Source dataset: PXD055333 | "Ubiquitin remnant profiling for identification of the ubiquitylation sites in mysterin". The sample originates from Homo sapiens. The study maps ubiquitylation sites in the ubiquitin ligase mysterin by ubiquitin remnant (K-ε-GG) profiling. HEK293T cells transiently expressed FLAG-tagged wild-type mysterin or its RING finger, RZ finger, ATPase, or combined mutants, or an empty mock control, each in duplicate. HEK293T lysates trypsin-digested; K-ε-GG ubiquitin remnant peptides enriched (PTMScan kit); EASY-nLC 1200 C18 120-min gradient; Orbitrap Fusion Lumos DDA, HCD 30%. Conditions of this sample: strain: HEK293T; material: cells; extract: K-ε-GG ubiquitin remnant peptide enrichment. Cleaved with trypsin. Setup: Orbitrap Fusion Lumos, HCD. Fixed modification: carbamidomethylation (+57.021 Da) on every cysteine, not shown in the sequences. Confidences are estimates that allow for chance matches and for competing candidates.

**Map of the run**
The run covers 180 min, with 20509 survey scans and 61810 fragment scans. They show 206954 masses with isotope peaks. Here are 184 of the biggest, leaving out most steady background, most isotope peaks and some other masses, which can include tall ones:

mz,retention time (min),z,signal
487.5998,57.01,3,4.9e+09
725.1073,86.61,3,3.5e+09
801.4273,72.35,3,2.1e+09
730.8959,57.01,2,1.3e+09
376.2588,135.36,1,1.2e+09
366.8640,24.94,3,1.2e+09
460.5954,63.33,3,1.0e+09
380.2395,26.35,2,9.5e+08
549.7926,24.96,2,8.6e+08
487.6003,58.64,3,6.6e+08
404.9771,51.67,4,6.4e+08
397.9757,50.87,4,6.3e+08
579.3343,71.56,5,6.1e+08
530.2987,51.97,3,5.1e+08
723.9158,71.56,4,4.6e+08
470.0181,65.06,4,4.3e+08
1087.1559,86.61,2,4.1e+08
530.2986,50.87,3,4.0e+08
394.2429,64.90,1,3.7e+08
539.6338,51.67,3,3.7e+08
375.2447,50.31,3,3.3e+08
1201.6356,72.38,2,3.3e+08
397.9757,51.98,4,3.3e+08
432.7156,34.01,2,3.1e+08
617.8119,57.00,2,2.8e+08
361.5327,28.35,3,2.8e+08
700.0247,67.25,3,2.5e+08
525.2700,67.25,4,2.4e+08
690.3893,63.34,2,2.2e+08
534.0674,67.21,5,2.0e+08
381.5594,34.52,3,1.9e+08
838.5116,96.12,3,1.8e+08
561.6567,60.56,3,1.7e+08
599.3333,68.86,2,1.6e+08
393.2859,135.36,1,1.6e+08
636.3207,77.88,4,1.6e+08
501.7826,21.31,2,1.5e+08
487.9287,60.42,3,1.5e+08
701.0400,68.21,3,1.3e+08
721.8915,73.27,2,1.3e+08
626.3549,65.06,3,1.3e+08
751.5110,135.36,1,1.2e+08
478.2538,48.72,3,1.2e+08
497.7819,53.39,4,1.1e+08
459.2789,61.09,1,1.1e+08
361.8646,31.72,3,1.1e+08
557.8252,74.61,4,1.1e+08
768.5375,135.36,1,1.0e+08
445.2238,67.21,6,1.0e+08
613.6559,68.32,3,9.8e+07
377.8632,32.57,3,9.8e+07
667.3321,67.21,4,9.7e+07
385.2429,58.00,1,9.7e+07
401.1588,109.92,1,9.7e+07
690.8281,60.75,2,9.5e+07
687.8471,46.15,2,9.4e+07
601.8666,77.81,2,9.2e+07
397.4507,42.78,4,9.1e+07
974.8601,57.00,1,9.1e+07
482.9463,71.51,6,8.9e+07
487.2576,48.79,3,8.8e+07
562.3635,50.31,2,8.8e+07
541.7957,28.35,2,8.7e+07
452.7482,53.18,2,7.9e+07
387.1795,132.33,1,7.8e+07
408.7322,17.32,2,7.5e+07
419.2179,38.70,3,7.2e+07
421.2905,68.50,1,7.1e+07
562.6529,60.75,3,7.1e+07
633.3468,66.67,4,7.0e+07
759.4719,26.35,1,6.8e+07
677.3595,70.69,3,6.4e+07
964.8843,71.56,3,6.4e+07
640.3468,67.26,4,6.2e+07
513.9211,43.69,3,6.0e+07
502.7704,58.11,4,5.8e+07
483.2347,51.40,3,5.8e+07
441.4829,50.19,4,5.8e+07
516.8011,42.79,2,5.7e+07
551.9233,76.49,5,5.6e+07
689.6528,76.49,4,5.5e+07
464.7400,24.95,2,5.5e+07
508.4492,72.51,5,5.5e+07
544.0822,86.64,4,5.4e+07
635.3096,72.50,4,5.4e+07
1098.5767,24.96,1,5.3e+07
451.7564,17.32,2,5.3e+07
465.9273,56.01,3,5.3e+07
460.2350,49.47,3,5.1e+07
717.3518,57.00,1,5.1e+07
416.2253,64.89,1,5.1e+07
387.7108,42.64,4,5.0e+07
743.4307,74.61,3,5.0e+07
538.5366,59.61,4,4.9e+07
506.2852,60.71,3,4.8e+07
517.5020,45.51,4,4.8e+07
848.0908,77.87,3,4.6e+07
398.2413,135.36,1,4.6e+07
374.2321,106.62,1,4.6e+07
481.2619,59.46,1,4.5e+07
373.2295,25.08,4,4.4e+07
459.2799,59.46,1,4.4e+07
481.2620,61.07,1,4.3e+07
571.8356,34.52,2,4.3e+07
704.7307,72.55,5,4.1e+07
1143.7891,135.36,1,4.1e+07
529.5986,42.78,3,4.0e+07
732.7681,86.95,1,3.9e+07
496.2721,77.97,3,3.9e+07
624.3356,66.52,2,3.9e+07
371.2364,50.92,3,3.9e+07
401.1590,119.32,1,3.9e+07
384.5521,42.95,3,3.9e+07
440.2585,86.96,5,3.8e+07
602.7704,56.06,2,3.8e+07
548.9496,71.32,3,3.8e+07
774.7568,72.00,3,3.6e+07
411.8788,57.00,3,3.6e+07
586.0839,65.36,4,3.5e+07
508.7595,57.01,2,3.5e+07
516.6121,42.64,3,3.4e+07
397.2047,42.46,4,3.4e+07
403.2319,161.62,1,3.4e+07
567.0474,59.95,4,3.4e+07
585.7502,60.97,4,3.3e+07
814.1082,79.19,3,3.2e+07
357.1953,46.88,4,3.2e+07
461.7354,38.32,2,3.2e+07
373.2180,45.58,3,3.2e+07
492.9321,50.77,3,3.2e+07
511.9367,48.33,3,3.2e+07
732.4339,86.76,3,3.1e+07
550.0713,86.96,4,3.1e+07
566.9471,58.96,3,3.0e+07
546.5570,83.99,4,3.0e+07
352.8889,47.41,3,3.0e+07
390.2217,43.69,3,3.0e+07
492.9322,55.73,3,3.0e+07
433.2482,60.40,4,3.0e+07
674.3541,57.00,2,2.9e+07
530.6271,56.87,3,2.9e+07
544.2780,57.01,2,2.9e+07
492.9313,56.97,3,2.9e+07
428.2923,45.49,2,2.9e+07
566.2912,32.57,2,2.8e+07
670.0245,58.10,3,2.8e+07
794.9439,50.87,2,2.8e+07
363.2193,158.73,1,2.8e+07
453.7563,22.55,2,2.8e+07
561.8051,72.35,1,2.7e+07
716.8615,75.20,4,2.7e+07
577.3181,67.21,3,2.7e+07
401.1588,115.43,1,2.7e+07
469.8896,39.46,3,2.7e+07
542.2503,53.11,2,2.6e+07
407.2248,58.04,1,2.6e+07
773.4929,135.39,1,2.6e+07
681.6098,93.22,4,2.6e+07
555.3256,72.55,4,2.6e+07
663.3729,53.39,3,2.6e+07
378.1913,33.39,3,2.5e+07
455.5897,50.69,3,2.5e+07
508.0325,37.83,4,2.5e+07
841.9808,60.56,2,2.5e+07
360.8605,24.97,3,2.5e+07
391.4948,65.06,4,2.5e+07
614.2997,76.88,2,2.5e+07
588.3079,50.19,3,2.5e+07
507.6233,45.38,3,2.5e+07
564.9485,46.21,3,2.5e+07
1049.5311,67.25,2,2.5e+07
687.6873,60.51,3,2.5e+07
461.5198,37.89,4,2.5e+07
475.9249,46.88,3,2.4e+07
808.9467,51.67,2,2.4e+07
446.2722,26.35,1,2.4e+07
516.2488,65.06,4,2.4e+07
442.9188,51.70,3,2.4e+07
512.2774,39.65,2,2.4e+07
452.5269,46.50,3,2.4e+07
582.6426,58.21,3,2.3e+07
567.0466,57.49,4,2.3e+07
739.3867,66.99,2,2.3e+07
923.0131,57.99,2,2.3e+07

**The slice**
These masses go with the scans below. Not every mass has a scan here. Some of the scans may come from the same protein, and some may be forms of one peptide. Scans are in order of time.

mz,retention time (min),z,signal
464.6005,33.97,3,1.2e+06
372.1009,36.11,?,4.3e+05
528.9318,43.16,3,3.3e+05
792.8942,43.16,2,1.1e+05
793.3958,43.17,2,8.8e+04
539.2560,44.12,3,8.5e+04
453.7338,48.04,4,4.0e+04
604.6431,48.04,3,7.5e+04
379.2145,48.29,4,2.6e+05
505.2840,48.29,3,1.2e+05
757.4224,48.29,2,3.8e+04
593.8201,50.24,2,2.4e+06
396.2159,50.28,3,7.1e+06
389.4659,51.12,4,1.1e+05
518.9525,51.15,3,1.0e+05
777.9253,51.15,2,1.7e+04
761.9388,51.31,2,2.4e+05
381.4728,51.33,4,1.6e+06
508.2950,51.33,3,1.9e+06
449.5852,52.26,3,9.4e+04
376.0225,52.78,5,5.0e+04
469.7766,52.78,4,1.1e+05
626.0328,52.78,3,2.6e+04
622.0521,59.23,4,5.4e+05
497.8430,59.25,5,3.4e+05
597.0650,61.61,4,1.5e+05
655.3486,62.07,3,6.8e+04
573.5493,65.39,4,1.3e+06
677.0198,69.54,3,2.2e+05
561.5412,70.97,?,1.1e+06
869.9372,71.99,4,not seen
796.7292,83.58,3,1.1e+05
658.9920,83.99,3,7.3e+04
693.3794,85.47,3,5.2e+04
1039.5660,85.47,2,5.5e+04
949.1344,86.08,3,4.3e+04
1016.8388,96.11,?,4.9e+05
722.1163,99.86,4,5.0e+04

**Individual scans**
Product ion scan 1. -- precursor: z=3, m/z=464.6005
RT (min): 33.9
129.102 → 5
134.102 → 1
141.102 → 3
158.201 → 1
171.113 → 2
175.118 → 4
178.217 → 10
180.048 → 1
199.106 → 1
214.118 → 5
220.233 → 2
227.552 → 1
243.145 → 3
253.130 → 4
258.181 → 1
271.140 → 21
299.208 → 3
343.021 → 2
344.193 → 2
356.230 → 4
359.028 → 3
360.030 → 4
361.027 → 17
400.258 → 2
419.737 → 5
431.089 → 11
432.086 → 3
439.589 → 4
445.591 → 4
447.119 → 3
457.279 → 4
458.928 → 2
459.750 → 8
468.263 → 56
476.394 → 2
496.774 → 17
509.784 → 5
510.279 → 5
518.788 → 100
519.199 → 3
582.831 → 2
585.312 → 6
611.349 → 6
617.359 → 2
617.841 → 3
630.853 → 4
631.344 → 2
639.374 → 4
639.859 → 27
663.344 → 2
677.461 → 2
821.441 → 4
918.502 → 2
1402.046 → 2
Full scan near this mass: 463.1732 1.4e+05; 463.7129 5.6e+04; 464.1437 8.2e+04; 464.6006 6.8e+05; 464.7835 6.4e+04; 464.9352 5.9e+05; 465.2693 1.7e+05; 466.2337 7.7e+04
Matched peaks: 171.11 internal-TP-CO | 175.12 y1 | 199.11 internal-TP | 344.19 internal-K[GG]T | 356.23 b2 | 419.74 y7++ | 457.28 b3 | 458.93 precursor-NH3+++ | 459.75 y8-NH3++ | 468.26 y8++ | 509.78 y9-H2O++ | 510.28 y9-NH3++ | 518.79 y9++ | 585.31 y5 | 630.85 y10-H2O++ | 631.34 y10-NH3++ | 639.86 y10++ | 821.44 y7-NH3
Peptide: LK[GG]TPPRPQGQR (confidence 0.99)
Protein: E3 ubiquitin-protein ligase RNF5 (RNF5, Q99942)

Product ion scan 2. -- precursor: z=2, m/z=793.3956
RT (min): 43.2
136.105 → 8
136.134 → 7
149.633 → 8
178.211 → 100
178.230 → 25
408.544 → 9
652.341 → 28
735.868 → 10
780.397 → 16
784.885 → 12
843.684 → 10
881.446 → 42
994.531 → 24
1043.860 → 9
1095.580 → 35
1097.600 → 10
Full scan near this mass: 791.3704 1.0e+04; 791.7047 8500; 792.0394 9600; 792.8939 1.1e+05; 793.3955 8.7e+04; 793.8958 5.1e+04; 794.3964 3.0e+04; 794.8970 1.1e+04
Matched peaks: 652.34 y6 | 780.40 y7 | 881.45 y8 | 994.53 y9 | 1095.58 y10
Peptide: CSK[GG]TLTQGGVTYR with an M+1 precursor (confidence 0.90)
Protein: Four and a half LIM domains protein 3 (FHL3, Q13643)

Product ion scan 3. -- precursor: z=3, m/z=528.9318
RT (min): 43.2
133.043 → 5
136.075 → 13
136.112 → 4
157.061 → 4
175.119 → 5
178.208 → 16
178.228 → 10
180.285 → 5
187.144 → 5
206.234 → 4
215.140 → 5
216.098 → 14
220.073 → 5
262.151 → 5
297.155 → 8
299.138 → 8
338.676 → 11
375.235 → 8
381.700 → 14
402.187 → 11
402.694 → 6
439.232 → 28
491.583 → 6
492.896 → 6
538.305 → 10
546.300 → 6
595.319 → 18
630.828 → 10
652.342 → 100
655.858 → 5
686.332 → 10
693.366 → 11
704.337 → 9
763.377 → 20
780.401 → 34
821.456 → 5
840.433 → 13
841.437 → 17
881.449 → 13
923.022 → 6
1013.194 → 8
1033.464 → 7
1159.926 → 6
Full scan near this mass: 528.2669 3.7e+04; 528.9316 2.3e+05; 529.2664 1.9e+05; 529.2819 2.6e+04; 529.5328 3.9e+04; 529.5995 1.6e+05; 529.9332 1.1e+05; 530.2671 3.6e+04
Matched peaks: 133.04 a1 | 136.08 immonium Y | 175.12 y1 | 187.14 internal-TL-CO | 215.14 internal-TL | 220.07 a2 | 381.70 y7-H2O++ | 439.23 y3 | 538.31 y4 | 595.32 y5 | 652.34 y6 | 686.33 b5-H2O | 704.34 b5 | 763.38 y7-NH3 | 780.40 y7 | 881.45 y8
Peptide: CSK[GG]TLTQGGVTYR (confidence 0.99)
Protein: Four and a half LIM domains protein 3 (FHL3, Q13643)

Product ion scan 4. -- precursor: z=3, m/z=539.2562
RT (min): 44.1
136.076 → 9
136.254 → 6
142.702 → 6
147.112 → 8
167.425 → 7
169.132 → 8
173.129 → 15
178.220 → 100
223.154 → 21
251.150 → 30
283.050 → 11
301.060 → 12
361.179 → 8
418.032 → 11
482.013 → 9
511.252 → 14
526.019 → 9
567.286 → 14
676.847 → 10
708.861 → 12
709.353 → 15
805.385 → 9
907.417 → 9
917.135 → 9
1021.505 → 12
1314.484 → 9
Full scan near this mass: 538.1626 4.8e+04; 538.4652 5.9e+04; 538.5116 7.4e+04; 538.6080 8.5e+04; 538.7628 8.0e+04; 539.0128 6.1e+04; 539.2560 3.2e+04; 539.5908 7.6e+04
Matched peaks: 147.11 y1 | 223.15 a2 | 251.15 b2 | 511.25 y8++ | 567.29 y5 | 907.42 y7-NH3 | 1021.51 y8
Peptide: HLPSCPDK[GG]GFTDK (confidence 0.90)
Protein: Long-chain fatty acid transport protein 4 (SLC27A4, Q6P1M0)

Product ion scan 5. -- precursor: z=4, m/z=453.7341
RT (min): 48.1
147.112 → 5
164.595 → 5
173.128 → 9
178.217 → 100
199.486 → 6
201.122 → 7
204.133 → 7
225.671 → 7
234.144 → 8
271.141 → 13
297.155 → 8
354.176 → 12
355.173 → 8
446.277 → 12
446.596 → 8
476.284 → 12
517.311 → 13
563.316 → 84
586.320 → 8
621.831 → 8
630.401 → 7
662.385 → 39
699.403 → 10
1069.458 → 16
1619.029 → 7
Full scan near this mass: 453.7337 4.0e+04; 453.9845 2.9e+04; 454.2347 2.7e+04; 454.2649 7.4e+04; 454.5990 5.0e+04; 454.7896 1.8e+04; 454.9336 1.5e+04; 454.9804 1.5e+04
Matched peaks: 147.11 y1 | 204.13 y2 | 446.28 y3 | 517.31 y4 | 630.40 y5 | 1069.46 b10
Peptide: TAVEHATDEDILAK[GG]GK (confidence 0.90)
Protein: a variant or close relative of Lipopolysaccharide-responsive and beige-like anchor protein (LRBA, P50851)

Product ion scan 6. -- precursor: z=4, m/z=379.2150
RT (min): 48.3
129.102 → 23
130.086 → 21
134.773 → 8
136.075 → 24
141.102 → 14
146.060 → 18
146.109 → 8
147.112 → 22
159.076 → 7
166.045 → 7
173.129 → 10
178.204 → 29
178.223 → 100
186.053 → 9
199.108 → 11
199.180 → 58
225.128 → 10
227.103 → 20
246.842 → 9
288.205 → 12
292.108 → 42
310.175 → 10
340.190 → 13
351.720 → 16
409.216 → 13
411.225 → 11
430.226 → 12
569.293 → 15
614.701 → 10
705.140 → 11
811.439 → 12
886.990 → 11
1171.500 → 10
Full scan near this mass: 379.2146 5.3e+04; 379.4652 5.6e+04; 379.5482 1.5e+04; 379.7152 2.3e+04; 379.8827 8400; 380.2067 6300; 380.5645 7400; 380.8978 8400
Matched peaks: 129.10 y1-H2O | 130.09 y1-NH3 | 136.08 immonium Y | 147.11 y1 | 199.18 a2 | 310.18 y2 | 411.23 y3 | 569.29 y5 | 811.44 y6
Peptide: LLPELHK[GG]TGTYK (confidence 0.90)
Protein: Long-chain fatty acid transport protein 4 (SLC27A4, Q6P1M0)

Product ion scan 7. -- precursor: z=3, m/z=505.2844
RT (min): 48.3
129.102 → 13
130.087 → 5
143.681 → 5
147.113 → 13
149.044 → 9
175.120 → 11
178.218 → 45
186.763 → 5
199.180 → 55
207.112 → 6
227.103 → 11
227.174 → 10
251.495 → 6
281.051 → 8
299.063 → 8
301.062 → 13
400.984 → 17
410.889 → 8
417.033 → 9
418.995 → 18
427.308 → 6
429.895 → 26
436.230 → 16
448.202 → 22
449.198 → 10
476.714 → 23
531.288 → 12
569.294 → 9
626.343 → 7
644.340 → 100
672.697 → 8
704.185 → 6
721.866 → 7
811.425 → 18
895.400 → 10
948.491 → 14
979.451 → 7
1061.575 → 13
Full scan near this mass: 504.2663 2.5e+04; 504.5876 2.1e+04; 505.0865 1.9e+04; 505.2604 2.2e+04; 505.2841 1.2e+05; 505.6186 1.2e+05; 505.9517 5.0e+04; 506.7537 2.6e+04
The same neutral mass as scan 6, at another charge and at about the same time. Recurring here: scan 6's y1, y5 and y6.
Matched peaks: 129.10 y1-H2O | 130.09 y1-NH3 | 147.11 y1 | 199.18 a2 | 227.10 internal-PE | 227.17 b2 | 429.90 y10+++ | 531.29 y8++ | 569.29 y5 | 644.34 y10++ | 811.43 y6 | 948.49 y7 | 1061.58 y8
Peptide: LLPELHK[GG]TGTYK (confidence 0.99)
Protein: Long-chain fatty acid transport protein 4 (SLC27A4, Q6P1M0)

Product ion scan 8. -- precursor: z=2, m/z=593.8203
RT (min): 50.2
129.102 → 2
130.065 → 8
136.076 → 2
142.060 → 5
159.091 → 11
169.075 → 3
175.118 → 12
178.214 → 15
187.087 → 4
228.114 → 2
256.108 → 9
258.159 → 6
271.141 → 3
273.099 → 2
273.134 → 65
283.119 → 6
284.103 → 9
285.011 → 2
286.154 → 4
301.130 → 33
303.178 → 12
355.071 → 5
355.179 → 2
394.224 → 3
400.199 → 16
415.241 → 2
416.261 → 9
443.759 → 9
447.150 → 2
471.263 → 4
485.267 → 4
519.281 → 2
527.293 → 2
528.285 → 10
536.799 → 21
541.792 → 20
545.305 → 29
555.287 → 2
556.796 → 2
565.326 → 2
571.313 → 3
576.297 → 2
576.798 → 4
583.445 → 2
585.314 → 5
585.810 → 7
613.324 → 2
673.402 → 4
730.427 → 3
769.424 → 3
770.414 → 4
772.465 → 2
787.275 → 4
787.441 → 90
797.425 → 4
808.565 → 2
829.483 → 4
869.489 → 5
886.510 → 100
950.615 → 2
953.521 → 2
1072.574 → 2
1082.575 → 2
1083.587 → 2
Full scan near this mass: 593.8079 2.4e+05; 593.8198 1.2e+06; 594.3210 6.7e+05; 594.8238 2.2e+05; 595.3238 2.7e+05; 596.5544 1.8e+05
Matched peaks: 159.09 immonium W | 175.12 y1 | 273.13 a2 | 283.12 b2-H2O | 284.10 b2-NH3 | 286.15 y2-NH3 | 301.13 b2 | 303.18 y2 | 394.22 y5++ | 400.20 b3 | 416.26 y3 | 443.76 y6++ | 527.29 y4-H2O | 536.80 y7++ | 545.31 y4 | 769.42 y5-H2O | 770.41 y5-NH3 | 787.44 y5 | 869.49 y6-NH3 | 886.51 y6
Peptide: NWVK[GG]ELQR (confidence 0.99)
Protein: Ras-related protein Rab-5C (RAB5C, P51148) (or a close relative)

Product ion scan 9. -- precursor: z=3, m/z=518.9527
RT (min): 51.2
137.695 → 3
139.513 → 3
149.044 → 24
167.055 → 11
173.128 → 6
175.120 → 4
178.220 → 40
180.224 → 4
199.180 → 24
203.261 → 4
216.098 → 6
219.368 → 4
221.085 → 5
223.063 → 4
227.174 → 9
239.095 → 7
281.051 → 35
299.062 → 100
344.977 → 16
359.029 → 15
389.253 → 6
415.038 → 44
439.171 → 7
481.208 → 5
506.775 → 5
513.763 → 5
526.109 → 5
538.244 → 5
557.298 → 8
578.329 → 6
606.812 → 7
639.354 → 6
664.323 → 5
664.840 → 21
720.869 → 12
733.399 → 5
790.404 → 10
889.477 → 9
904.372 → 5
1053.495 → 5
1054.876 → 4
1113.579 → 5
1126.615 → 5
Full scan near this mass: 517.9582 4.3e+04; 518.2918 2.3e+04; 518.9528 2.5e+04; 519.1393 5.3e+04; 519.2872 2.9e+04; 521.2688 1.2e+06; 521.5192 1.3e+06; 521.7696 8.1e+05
Matched peaks: 175.12 y1 | 199.18 a2 | 227.17 b2 | 506.78 y7++ | 557.30 y8++ | 639.35 y5 | 664.84 y10++ | 1113.58 y8
Peptide: LLSQTMK[GG]DHLVR (confidence 0.90)
Protein: Lipopolysaccharide-responsive and beige-like anchor protein (LRBA, P50851)

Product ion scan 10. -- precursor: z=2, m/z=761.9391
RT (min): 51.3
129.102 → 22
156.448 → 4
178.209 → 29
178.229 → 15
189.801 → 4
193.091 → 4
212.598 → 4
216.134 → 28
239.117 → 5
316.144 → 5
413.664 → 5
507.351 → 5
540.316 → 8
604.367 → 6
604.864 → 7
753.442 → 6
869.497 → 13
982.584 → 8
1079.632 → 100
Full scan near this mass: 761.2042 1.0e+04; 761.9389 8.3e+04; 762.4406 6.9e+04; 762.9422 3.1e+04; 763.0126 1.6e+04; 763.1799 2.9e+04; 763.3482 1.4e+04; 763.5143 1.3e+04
Matched peaks: 216.13 internal-SK | 316.14 b3 | 540.32 y9++ | 604.37 y10++ | 604.86 y10++ M+1 | 869.50 y7 | 982.58 y8 | 1079.63 y9
Peptide: DLSKPIGALNPK[GG]R (confidence 0.90)
Protein: Lipopolysaccharide-responsive and beige-like anchor protein (LRBA, P50851) (or a close relative)

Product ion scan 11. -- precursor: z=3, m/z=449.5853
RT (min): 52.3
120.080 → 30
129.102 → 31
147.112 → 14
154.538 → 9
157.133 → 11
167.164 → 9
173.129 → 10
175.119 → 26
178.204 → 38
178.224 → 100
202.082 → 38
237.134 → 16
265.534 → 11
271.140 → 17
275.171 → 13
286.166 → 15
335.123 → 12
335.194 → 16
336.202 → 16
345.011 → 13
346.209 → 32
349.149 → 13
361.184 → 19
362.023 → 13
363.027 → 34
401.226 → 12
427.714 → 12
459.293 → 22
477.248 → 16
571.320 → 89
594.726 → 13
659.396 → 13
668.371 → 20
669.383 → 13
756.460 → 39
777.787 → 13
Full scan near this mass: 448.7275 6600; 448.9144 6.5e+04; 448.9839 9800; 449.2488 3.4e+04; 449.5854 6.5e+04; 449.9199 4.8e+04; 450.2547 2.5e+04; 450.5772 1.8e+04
Matched peaks: 120.08 immonium F | 129.10 y1-H2O | 147.11 y1 | 202.08 b2 | 275.17 y2 | 346.21 y3 | 349.15 b3 | 459.29 y4 | 756.46 y7
Peptide: SNFK[GG]PSLLAQK (confidence 0.99)
Protein: AP-2 complex subunit mu (AP2M1, Q96CW1)

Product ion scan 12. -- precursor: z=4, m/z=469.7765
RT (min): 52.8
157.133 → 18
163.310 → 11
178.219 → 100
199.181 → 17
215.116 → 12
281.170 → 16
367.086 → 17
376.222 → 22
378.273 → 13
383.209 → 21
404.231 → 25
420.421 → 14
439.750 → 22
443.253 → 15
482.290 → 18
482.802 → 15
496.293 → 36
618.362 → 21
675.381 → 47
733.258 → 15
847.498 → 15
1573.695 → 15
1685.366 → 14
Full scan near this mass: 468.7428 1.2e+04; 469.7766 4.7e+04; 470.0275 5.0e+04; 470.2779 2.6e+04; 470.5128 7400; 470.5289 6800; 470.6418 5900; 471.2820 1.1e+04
Matched peaks: 157.13 a2 | 376.22 y4 | 383.21 b7++ | 439.75 b8++ | 496.29 b9++ | 618.36 y5 | 675.38 y6
Peptide: ALKPMHSLIPLGK[GG]SAAK (confidence 0.90)
Protein: Lipopolysaccharide-responsive and beige-like anchor protein (LRBA, P50851)

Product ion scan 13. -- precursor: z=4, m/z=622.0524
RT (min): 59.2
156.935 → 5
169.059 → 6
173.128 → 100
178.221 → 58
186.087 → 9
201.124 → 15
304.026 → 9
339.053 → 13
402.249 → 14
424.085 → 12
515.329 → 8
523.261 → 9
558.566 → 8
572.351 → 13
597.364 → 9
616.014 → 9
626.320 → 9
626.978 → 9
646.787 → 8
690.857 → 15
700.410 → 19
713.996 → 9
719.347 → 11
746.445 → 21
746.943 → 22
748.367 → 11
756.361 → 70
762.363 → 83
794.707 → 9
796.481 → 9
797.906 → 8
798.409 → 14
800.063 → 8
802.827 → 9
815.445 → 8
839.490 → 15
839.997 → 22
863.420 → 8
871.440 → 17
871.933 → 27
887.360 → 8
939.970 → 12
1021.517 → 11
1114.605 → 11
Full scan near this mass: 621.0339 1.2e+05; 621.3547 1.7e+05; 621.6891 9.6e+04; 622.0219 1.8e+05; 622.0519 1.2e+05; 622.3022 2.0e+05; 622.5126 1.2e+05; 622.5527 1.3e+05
Matched peaks: 173.13 a2 | 186.09 internal-QG | 201.12 b2 | 402.25 y3 | 515.33 y4 | 572.35 y5 | 626.32 y10++ | 626.98 y15+++ | 690.86 y11++ | 700.41 y6 | 719.35 y17+++ | 748.37 y12++ | 762.36 y18+++ | 797.91 y13++ | 798.41 y7-NH3 | 800.06 y19+++ | 815.45 y7 | 871.44 y14++ | 939.97 y15++ | 1114.61 y9
Peptide: SLENYHFVDEHGK[GG]DQGINIR (confidence 0.99)
Protein: Clathrin interactor 1 (CLINT1, Q14677)

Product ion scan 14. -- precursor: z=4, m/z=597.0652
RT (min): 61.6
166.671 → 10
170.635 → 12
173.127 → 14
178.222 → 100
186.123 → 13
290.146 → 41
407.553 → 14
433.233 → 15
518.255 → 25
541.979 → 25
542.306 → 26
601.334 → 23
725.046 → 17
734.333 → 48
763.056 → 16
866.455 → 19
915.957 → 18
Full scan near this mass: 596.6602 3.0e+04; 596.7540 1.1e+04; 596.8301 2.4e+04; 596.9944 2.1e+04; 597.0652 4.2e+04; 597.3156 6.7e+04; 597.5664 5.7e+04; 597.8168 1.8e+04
Matched peaks: 186.12 a2 | 290.15 y2 | 518.26 y4 | 734.33 y6
Peptide: VNVDK[GG]VLERDQKLSELDDR (confidence 0.30); or VNVDKVLERDQK[GG]LSELDDR (confidence 0.30)
Same sequence; the site is what is uncertain.
Protein: Vesicle-associated membrane protein 2 (VAMP2, P63027) (or a close relative), if the peptide is right

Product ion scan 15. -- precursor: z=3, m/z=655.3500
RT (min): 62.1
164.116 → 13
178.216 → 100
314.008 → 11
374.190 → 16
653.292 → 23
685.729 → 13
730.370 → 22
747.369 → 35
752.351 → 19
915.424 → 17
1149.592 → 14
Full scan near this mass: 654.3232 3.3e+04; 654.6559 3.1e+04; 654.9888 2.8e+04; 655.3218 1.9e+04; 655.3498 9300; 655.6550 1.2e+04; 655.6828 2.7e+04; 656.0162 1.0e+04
Matched peaks: 653.29 y5 | 752.35 y6 | 915.42 y7
Peptide: RPIVGLGGGK[GG]YVSFEDR (confidence 0.60)
Protein: Four and a half LIM domains protein 3 (FHL3, Q13643), if the peptide is right

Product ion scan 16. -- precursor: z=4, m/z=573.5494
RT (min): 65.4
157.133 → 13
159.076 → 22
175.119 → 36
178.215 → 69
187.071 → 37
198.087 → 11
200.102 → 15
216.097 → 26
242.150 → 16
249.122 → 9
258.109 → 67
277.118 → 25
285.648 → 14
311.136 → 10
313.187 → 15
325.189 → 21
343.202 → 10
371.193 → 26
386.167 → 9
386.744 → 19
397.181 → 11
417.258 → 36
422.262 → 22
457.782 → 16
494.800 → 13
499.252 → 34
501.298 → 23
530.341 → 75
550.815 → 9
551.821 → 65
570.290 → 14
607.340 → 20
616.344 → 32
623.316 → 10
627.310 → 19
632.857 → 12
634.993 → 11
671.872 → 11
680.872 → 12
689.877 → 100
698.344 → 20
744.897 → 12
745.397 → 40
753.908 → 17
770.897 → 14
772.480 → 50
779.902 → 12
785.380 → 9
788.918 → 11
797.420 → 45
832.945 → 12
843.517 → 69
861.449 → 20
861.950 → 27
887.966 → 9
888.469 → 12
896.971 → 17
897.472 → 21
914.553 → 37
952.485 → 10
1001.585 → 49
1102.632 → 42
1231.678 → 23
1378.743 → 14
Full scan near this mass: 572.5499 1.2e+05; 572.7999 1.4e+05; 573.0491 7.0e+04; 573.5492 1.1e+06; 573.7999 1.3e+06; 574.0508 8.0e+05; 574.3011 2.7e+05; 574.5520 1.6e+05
Matched peaks: 159.08 a2 | 175.12 y1 | 187.07 b2 | 198.09 internal-SQ-H2O | 200.10 internal-QA | 216.10 internal-SQ | 242.15 internal-LQ | 249.12 internal-FE-CO | 258.11 b3 | 277.12 internal-FE | 313.19 internal-ALQ | 371.19 b4 | 386.74 y4++ | 417.26 y2 | 422.26 y5++ | 457.78 y6++ | 499.25 b5 | 501.30 y7++ | 530.34 y3 | 551.82 y8++ | 570.29 b6 | 607.34 y9-H2O++ | 616.34 y9++ | 627.31 b7 | 680.87 y10-H2O++ | 689.88 y10++ | 698.34 b8 | 744.90 y11-H2O++ | 745.40 y11-NH3++ | 753.91 y11++ | 772.48 y4 | 785.38 b9 | 797.42 y12++ | 832.95 y13++ | 843.52 y5 | 861.45 y14++ | 861.95 y14++ M+1 | 887.97 y15-H2O++ | 888.47 y15-H2O++ M+1 | 896.97 y15++ | 897.47 y15++ M+1 | 914.55 y6 | 952.49 y16-NH3++ | 1001.59 y7 | 1102.63 y8 | 1231.68 y9 | 1378.74 y10
Peptide: ADALQAGASQFETSAAK[GG]LK[GG]R (confidence 0.80)
Protein: Vesicle-associated membrane protein 2 (VAMP2, P63027) (or a close relative), if the peptide is right

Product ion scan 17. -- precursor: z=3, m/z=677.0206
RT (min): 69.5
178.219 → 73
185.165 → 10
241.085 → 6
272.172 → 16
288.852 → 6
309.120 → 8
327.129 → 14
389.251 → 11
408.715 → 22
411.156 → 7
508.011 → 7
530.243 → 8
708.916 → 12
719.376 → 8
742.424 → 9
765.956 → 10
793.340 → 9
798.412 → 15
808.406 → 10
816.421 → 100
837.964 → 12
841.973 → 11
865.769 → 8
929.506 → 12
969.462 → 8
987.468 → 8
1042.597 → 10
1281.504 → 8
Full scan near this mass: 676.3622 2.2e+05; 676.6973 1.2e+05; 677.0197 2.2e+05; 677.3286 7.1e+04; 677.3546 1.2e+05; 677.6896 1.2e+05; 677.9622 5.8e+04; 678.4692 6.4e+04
Matched peaks: 327.13 b3-H2O | 389.25 y2 | 408.72 y6++ | 719.38 y5 | 798.41 y6-H2O | 816.42 y6 | 929.51 y7 | 969.46 b9-H2O | 987.47 b9 | 1042.60 y8
Peptide: ESQISAEIELLPTNDK[GG]K (confidence 0.90)
Protein: AP-2 complex subunit mu (AP2M1, Q96CW1)

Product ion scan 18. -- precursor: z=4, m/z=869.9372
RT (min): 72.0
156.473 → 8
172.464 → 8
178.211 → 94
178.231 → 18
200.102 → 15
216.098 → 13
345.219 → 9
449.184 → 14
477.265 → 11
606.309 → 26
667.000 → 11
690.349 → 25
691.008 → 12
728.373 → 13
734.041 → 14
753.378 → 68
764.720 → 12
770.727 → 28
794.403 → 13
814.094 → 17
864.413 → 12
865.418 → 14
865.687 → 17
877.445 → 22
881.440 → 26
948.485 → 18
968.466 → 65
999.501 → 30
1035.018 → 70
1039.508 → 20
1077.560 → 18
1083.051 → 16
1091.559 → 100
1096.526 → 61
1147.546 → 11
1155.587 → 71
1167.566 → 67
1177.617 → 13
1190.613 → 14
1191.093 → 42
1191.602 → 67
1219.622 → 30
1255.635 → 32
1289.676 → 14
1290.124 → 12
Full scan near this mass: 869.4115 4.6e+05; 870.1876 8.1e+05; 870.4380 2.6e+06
Matched peaks: 200.10 internal-QA | 216.10 internal-SQ | 477.27 y5 | 606.31 y6 | 690.35 b17+++ | 753.38 y7 | 770.73 b19+++ | 794.40 b20+++ | 864.41 y8-NH3 | 865.69 precursor-NH3++++ | 881.44 y8 | 968.47 y9 | 999.50 b16++ | 1035.02 b17++ | 1039.51 y10 | 1083.05 b18-NH3++ | 1091.56 b18++ | 1096.53 y11 | 1147.55 y22++ | 1155.59 b19++ | 1167.57 y12 | 1191.09 b20++ | 1191.60 b20++ M+1 | 1219.62 b21++ | 1290.12 b23-NH3++
Peptide: VLERDQK[GG]LSELDDRADALQAGASQFETSAAK (confidence 0.90)
Protein: Vesicle-associated membrane protein 2 (VAMP2, P63027) (or a close relative)

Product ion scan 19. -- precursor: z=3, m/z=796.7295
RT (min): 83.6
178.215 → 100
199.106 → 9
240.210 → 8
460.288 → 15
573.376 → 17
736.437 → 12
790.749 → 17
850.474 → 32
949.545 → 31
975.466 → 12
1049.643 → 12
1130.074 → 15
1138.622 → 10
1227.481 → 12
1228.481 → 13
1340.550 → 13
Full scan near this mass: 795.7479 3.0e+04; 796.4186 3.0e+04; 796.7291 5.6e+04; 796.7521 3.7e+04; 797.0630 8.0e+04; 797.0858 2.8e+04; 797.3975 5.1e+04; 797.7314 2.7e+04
Matched peaks: 460.29 y3 | 573.38 y4 | 736.44 y5 | 850.47 y6 | 949.55 y7 | 1227.48 b11 | 1228.48 b11 M+1 | 1340.55 b12
Peptide: FGNAFTEEDSELVVNYIAK[GG]K (confidence 0.90)
Protein: Tyrosine-protein kinase Mer (MERTK, Q12866)

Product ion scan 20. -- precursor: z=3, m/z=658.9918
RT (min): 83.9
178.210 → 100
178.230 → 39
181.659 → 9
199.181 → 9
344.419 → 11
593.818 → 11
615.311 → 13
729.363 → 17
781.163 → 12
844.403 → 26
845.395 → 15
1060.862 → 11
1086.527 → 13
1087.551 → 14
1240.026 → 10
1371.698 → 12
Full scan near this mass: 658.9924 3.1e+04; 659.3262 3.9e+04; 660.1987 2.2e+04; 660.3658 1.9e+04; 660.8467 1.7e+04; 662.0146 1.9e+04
Matched peaks: 729.36 y5 | 844.40 y6 | 1086.53 y7 | 1371.70 y10
Peptide: AVCCLSVVK[GG]DYMLFR (confidence 0.90)
Protein: THUMP domain-containing protein 1 (THUMPD1, Q9NXG2)

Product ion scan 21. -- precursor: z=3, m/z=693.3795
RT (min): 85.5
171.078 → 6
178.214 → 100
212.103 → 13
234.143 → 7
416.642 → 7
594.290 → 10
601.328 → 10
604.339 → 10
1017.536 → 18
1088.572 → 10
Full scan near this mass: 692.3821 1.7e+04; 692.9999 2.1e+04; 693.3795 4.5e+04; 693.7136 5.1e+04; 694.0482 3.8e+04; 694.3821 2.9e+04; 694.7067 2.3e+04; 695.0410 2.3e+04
Matched peaks: 234.14 y2 | 594.29 b6 | 601.33 y11++ | 604.34 y6 | 1017.54 y9 | 1088.57 y10
Peptide: [Gln->pyro-Glu]-QASPNIVIALAGNK[GG]ADLASK (confidence 0.90)
Protein: Ras-related protein Rab-5C (RAB5C, P51148)

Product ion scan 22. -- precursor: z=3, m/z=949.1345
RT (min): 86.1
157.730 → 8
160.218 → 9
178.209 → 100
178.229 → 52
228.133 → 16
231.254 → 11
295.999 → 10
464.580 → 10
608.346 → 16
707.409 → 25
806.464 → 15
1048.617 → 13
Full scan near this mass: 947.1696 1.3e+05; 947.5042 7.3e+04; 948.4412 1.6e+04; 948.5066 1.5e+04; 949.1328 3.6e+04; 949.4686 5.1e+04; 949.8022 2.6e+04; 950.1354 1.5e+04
Matched peaks: 228.13 b2 | 608.35 y5 | 707.41 y6 | 806.46 y7 | 1048.62 y9
Peptide: VQETK[GG]FGNAFTEEDSELVVNYIAK (confidence 0.60)
Protein: Tyrosine-protein kinase Mer (MERTK, Q12866), if the peptide is right

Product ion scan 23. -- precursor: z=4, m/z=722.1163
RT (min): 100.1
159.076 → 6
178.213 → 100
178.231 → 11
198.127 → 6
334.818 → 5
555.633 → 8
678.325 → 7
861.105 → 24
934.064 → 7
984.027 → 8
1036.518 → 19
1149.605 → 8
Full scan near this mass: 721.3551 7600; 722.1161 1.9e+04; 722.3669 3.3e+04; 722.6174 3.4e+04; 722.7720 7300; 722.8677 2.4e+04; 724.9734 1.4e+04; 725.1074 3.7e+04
Matched peaks: 159.08 b2 | 678.33 y6 | 1036.52 y10 | 1149.61 y11
Peptide: SAFPFSDK[GG]LGELSDKIGSTIDDTISK (confidence 0.30); or SAFPFSDKLGELSDK[GG]IGSTIDDTISK (confidence 0.30)
Same sequence; the site is what is uncertain.
Protein: Clathrin interactor 1 (CLINT1, Q14677), if the peptide is right

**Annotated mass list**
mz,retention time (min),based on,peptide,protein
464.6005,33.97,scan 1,LK[GG]TPPRPQGQR,RNF5
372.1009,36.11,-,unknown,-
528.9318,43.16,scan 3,CSK[GG]TLTQGGVTYR,FHL3
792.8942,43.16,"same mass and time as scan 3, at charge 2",CSK[GG]TLTQGGVTYR,FHL3
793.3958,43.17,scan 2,CSK[GG]TLTQGGVTYR with an M+1 precursor,FHL3
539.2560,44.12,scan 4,HLPSCPDK[GG]GFTDK,SLC27A4
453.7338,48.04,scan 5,TAVEHATDEDILAK[GG]GK,a variant or close relative of LRBA
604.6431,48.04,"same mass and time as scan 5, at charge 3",TAVEHATDEDILAK[GG]GK,a variant or close relative of LRBA
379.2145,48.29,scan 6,LLPELHK[GG]TGTYK,SLC27A4
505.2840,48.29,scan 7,LLPELHK[GG]TGTYK,SLC27A4
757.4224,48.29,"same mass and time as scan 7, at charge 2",LLPELHK[GG]TGTYK,SLC27A4
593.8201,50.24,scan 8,NWVK[GG]ELQR,RAB5C (or a close relative)
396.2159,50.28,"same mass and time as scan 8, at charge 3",NWVK[GG]ELQR,RAB5C (or a close relative)
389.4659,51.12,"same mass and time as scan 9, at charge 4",LLSQTMK[GG]DHLVR,LRBA
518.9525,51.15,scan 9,LLSQTMK[GG]DHLVR,LRBA
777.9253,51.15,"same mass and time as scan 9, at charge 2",LLSQTMK[GG]DHLVR,LRBA
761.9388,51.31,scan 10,DLSKPIGALNPK[GG]R,LRBA (or a close relative)
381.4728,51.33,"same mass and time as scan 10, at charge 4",DLSKPIGALNPK[GG]R,LRBA (or a close relative)
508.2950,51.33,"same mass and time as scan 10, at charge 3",DLSKPIGALNPK[GG]R,LRBA (or a close relative)
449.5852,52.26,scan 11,SNFK[GG]PSLLAQK,AP2M1
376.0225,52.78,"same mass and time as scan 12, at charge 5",ALKPMHSLIPLGK[GG]SAAK,LRBA
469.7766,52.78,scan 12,ALKPMHSLIPLGK[GG]SAAK,LRBA
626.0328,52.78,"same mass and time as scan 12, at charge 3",ALKPMHSLIPLGK[GG]SAAK,LRBA
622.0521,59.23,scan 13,SLENYHFVDEHGK[GG]DQGINIR,CLINT1
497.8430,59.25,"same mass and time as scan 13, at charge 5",SLENYHFVDEHGK[GG]DQGINIR,CLINT1
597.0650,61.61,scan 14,VNVDK[GG]VLERDQKLSELDDR (only a guess),"VAMP2 (or a close relative), if the peptide is right"
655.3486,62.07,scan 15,RPIVGLGGGK[GG]YVSFEDR (uncertain),"FHL3, if the peptide is right"
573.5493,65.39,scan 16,ADALQAGASQFETSAAK[GG]LK[GG]R (uncertain),"VAMP2 (or a close relative), if the peptide is right"
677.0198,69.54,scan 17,ESQISAEIELLPTNDK[GG]K,AP2M1
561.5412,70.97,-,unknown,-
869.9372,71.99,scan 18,VLERDQK[GG]LSELDDRADALQAGASQFETSAAK,VAMP2 (or a close relative)
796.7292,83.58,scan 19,FGNAFTEEDSELVVNYIAK[GG]K,MERTK
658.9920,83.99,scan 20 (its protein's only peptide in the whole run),AVCCLSVVK[GG]DYMLFR,THUMPD1 (rests on one peptide)
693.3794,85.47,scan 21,[Gln->pyro-Glu]-QASPNIVIALAGNK[GG]ADLASK,RAB5C
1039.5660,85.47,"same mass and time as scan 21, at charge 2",[Gln->pyro-Glu]-QASPNIVIALAGNK[GG]ADLASK,RAB5C
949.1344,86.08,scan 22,VQETK[GG]FGNAFTEEDSELVVNYIAK (uncertain),"MERTK, if the peptide is right"
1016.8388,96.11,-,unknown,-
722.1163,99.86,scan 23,SAFPFSDK[GG]LGELSDKIGSTIDDTISK (only a guess),"CLINT1, if the peptide is right"

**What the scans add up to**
- Scans 4, 6 and 7: 2 peptides of Long-chain fatty acid transport protein 4 (SLC27A4, Q6P1M0). These scans cover residues 228-240 and 584-595 of its 643 residues.
- Scans 5, 9, 10 and 12: 4 peptides of Lipopolysaccharide-responsive and beige-like anchor protein (LRBA, P50851) or of its close relatives.
- Scans 8 and 21: 2 peptides of Ras-related protein Rab-5C (RAB5C, P51148). These scans cover residues 114-141 of its 216 residues. 1 of the peptides could also come from a close relative.
- Scans 11 and 17: 2 peptides of AP-2 complex subunit mu (AP2M1, Q96CW1). These scans cover residues 309-319 and 363-379 of its 435 residues.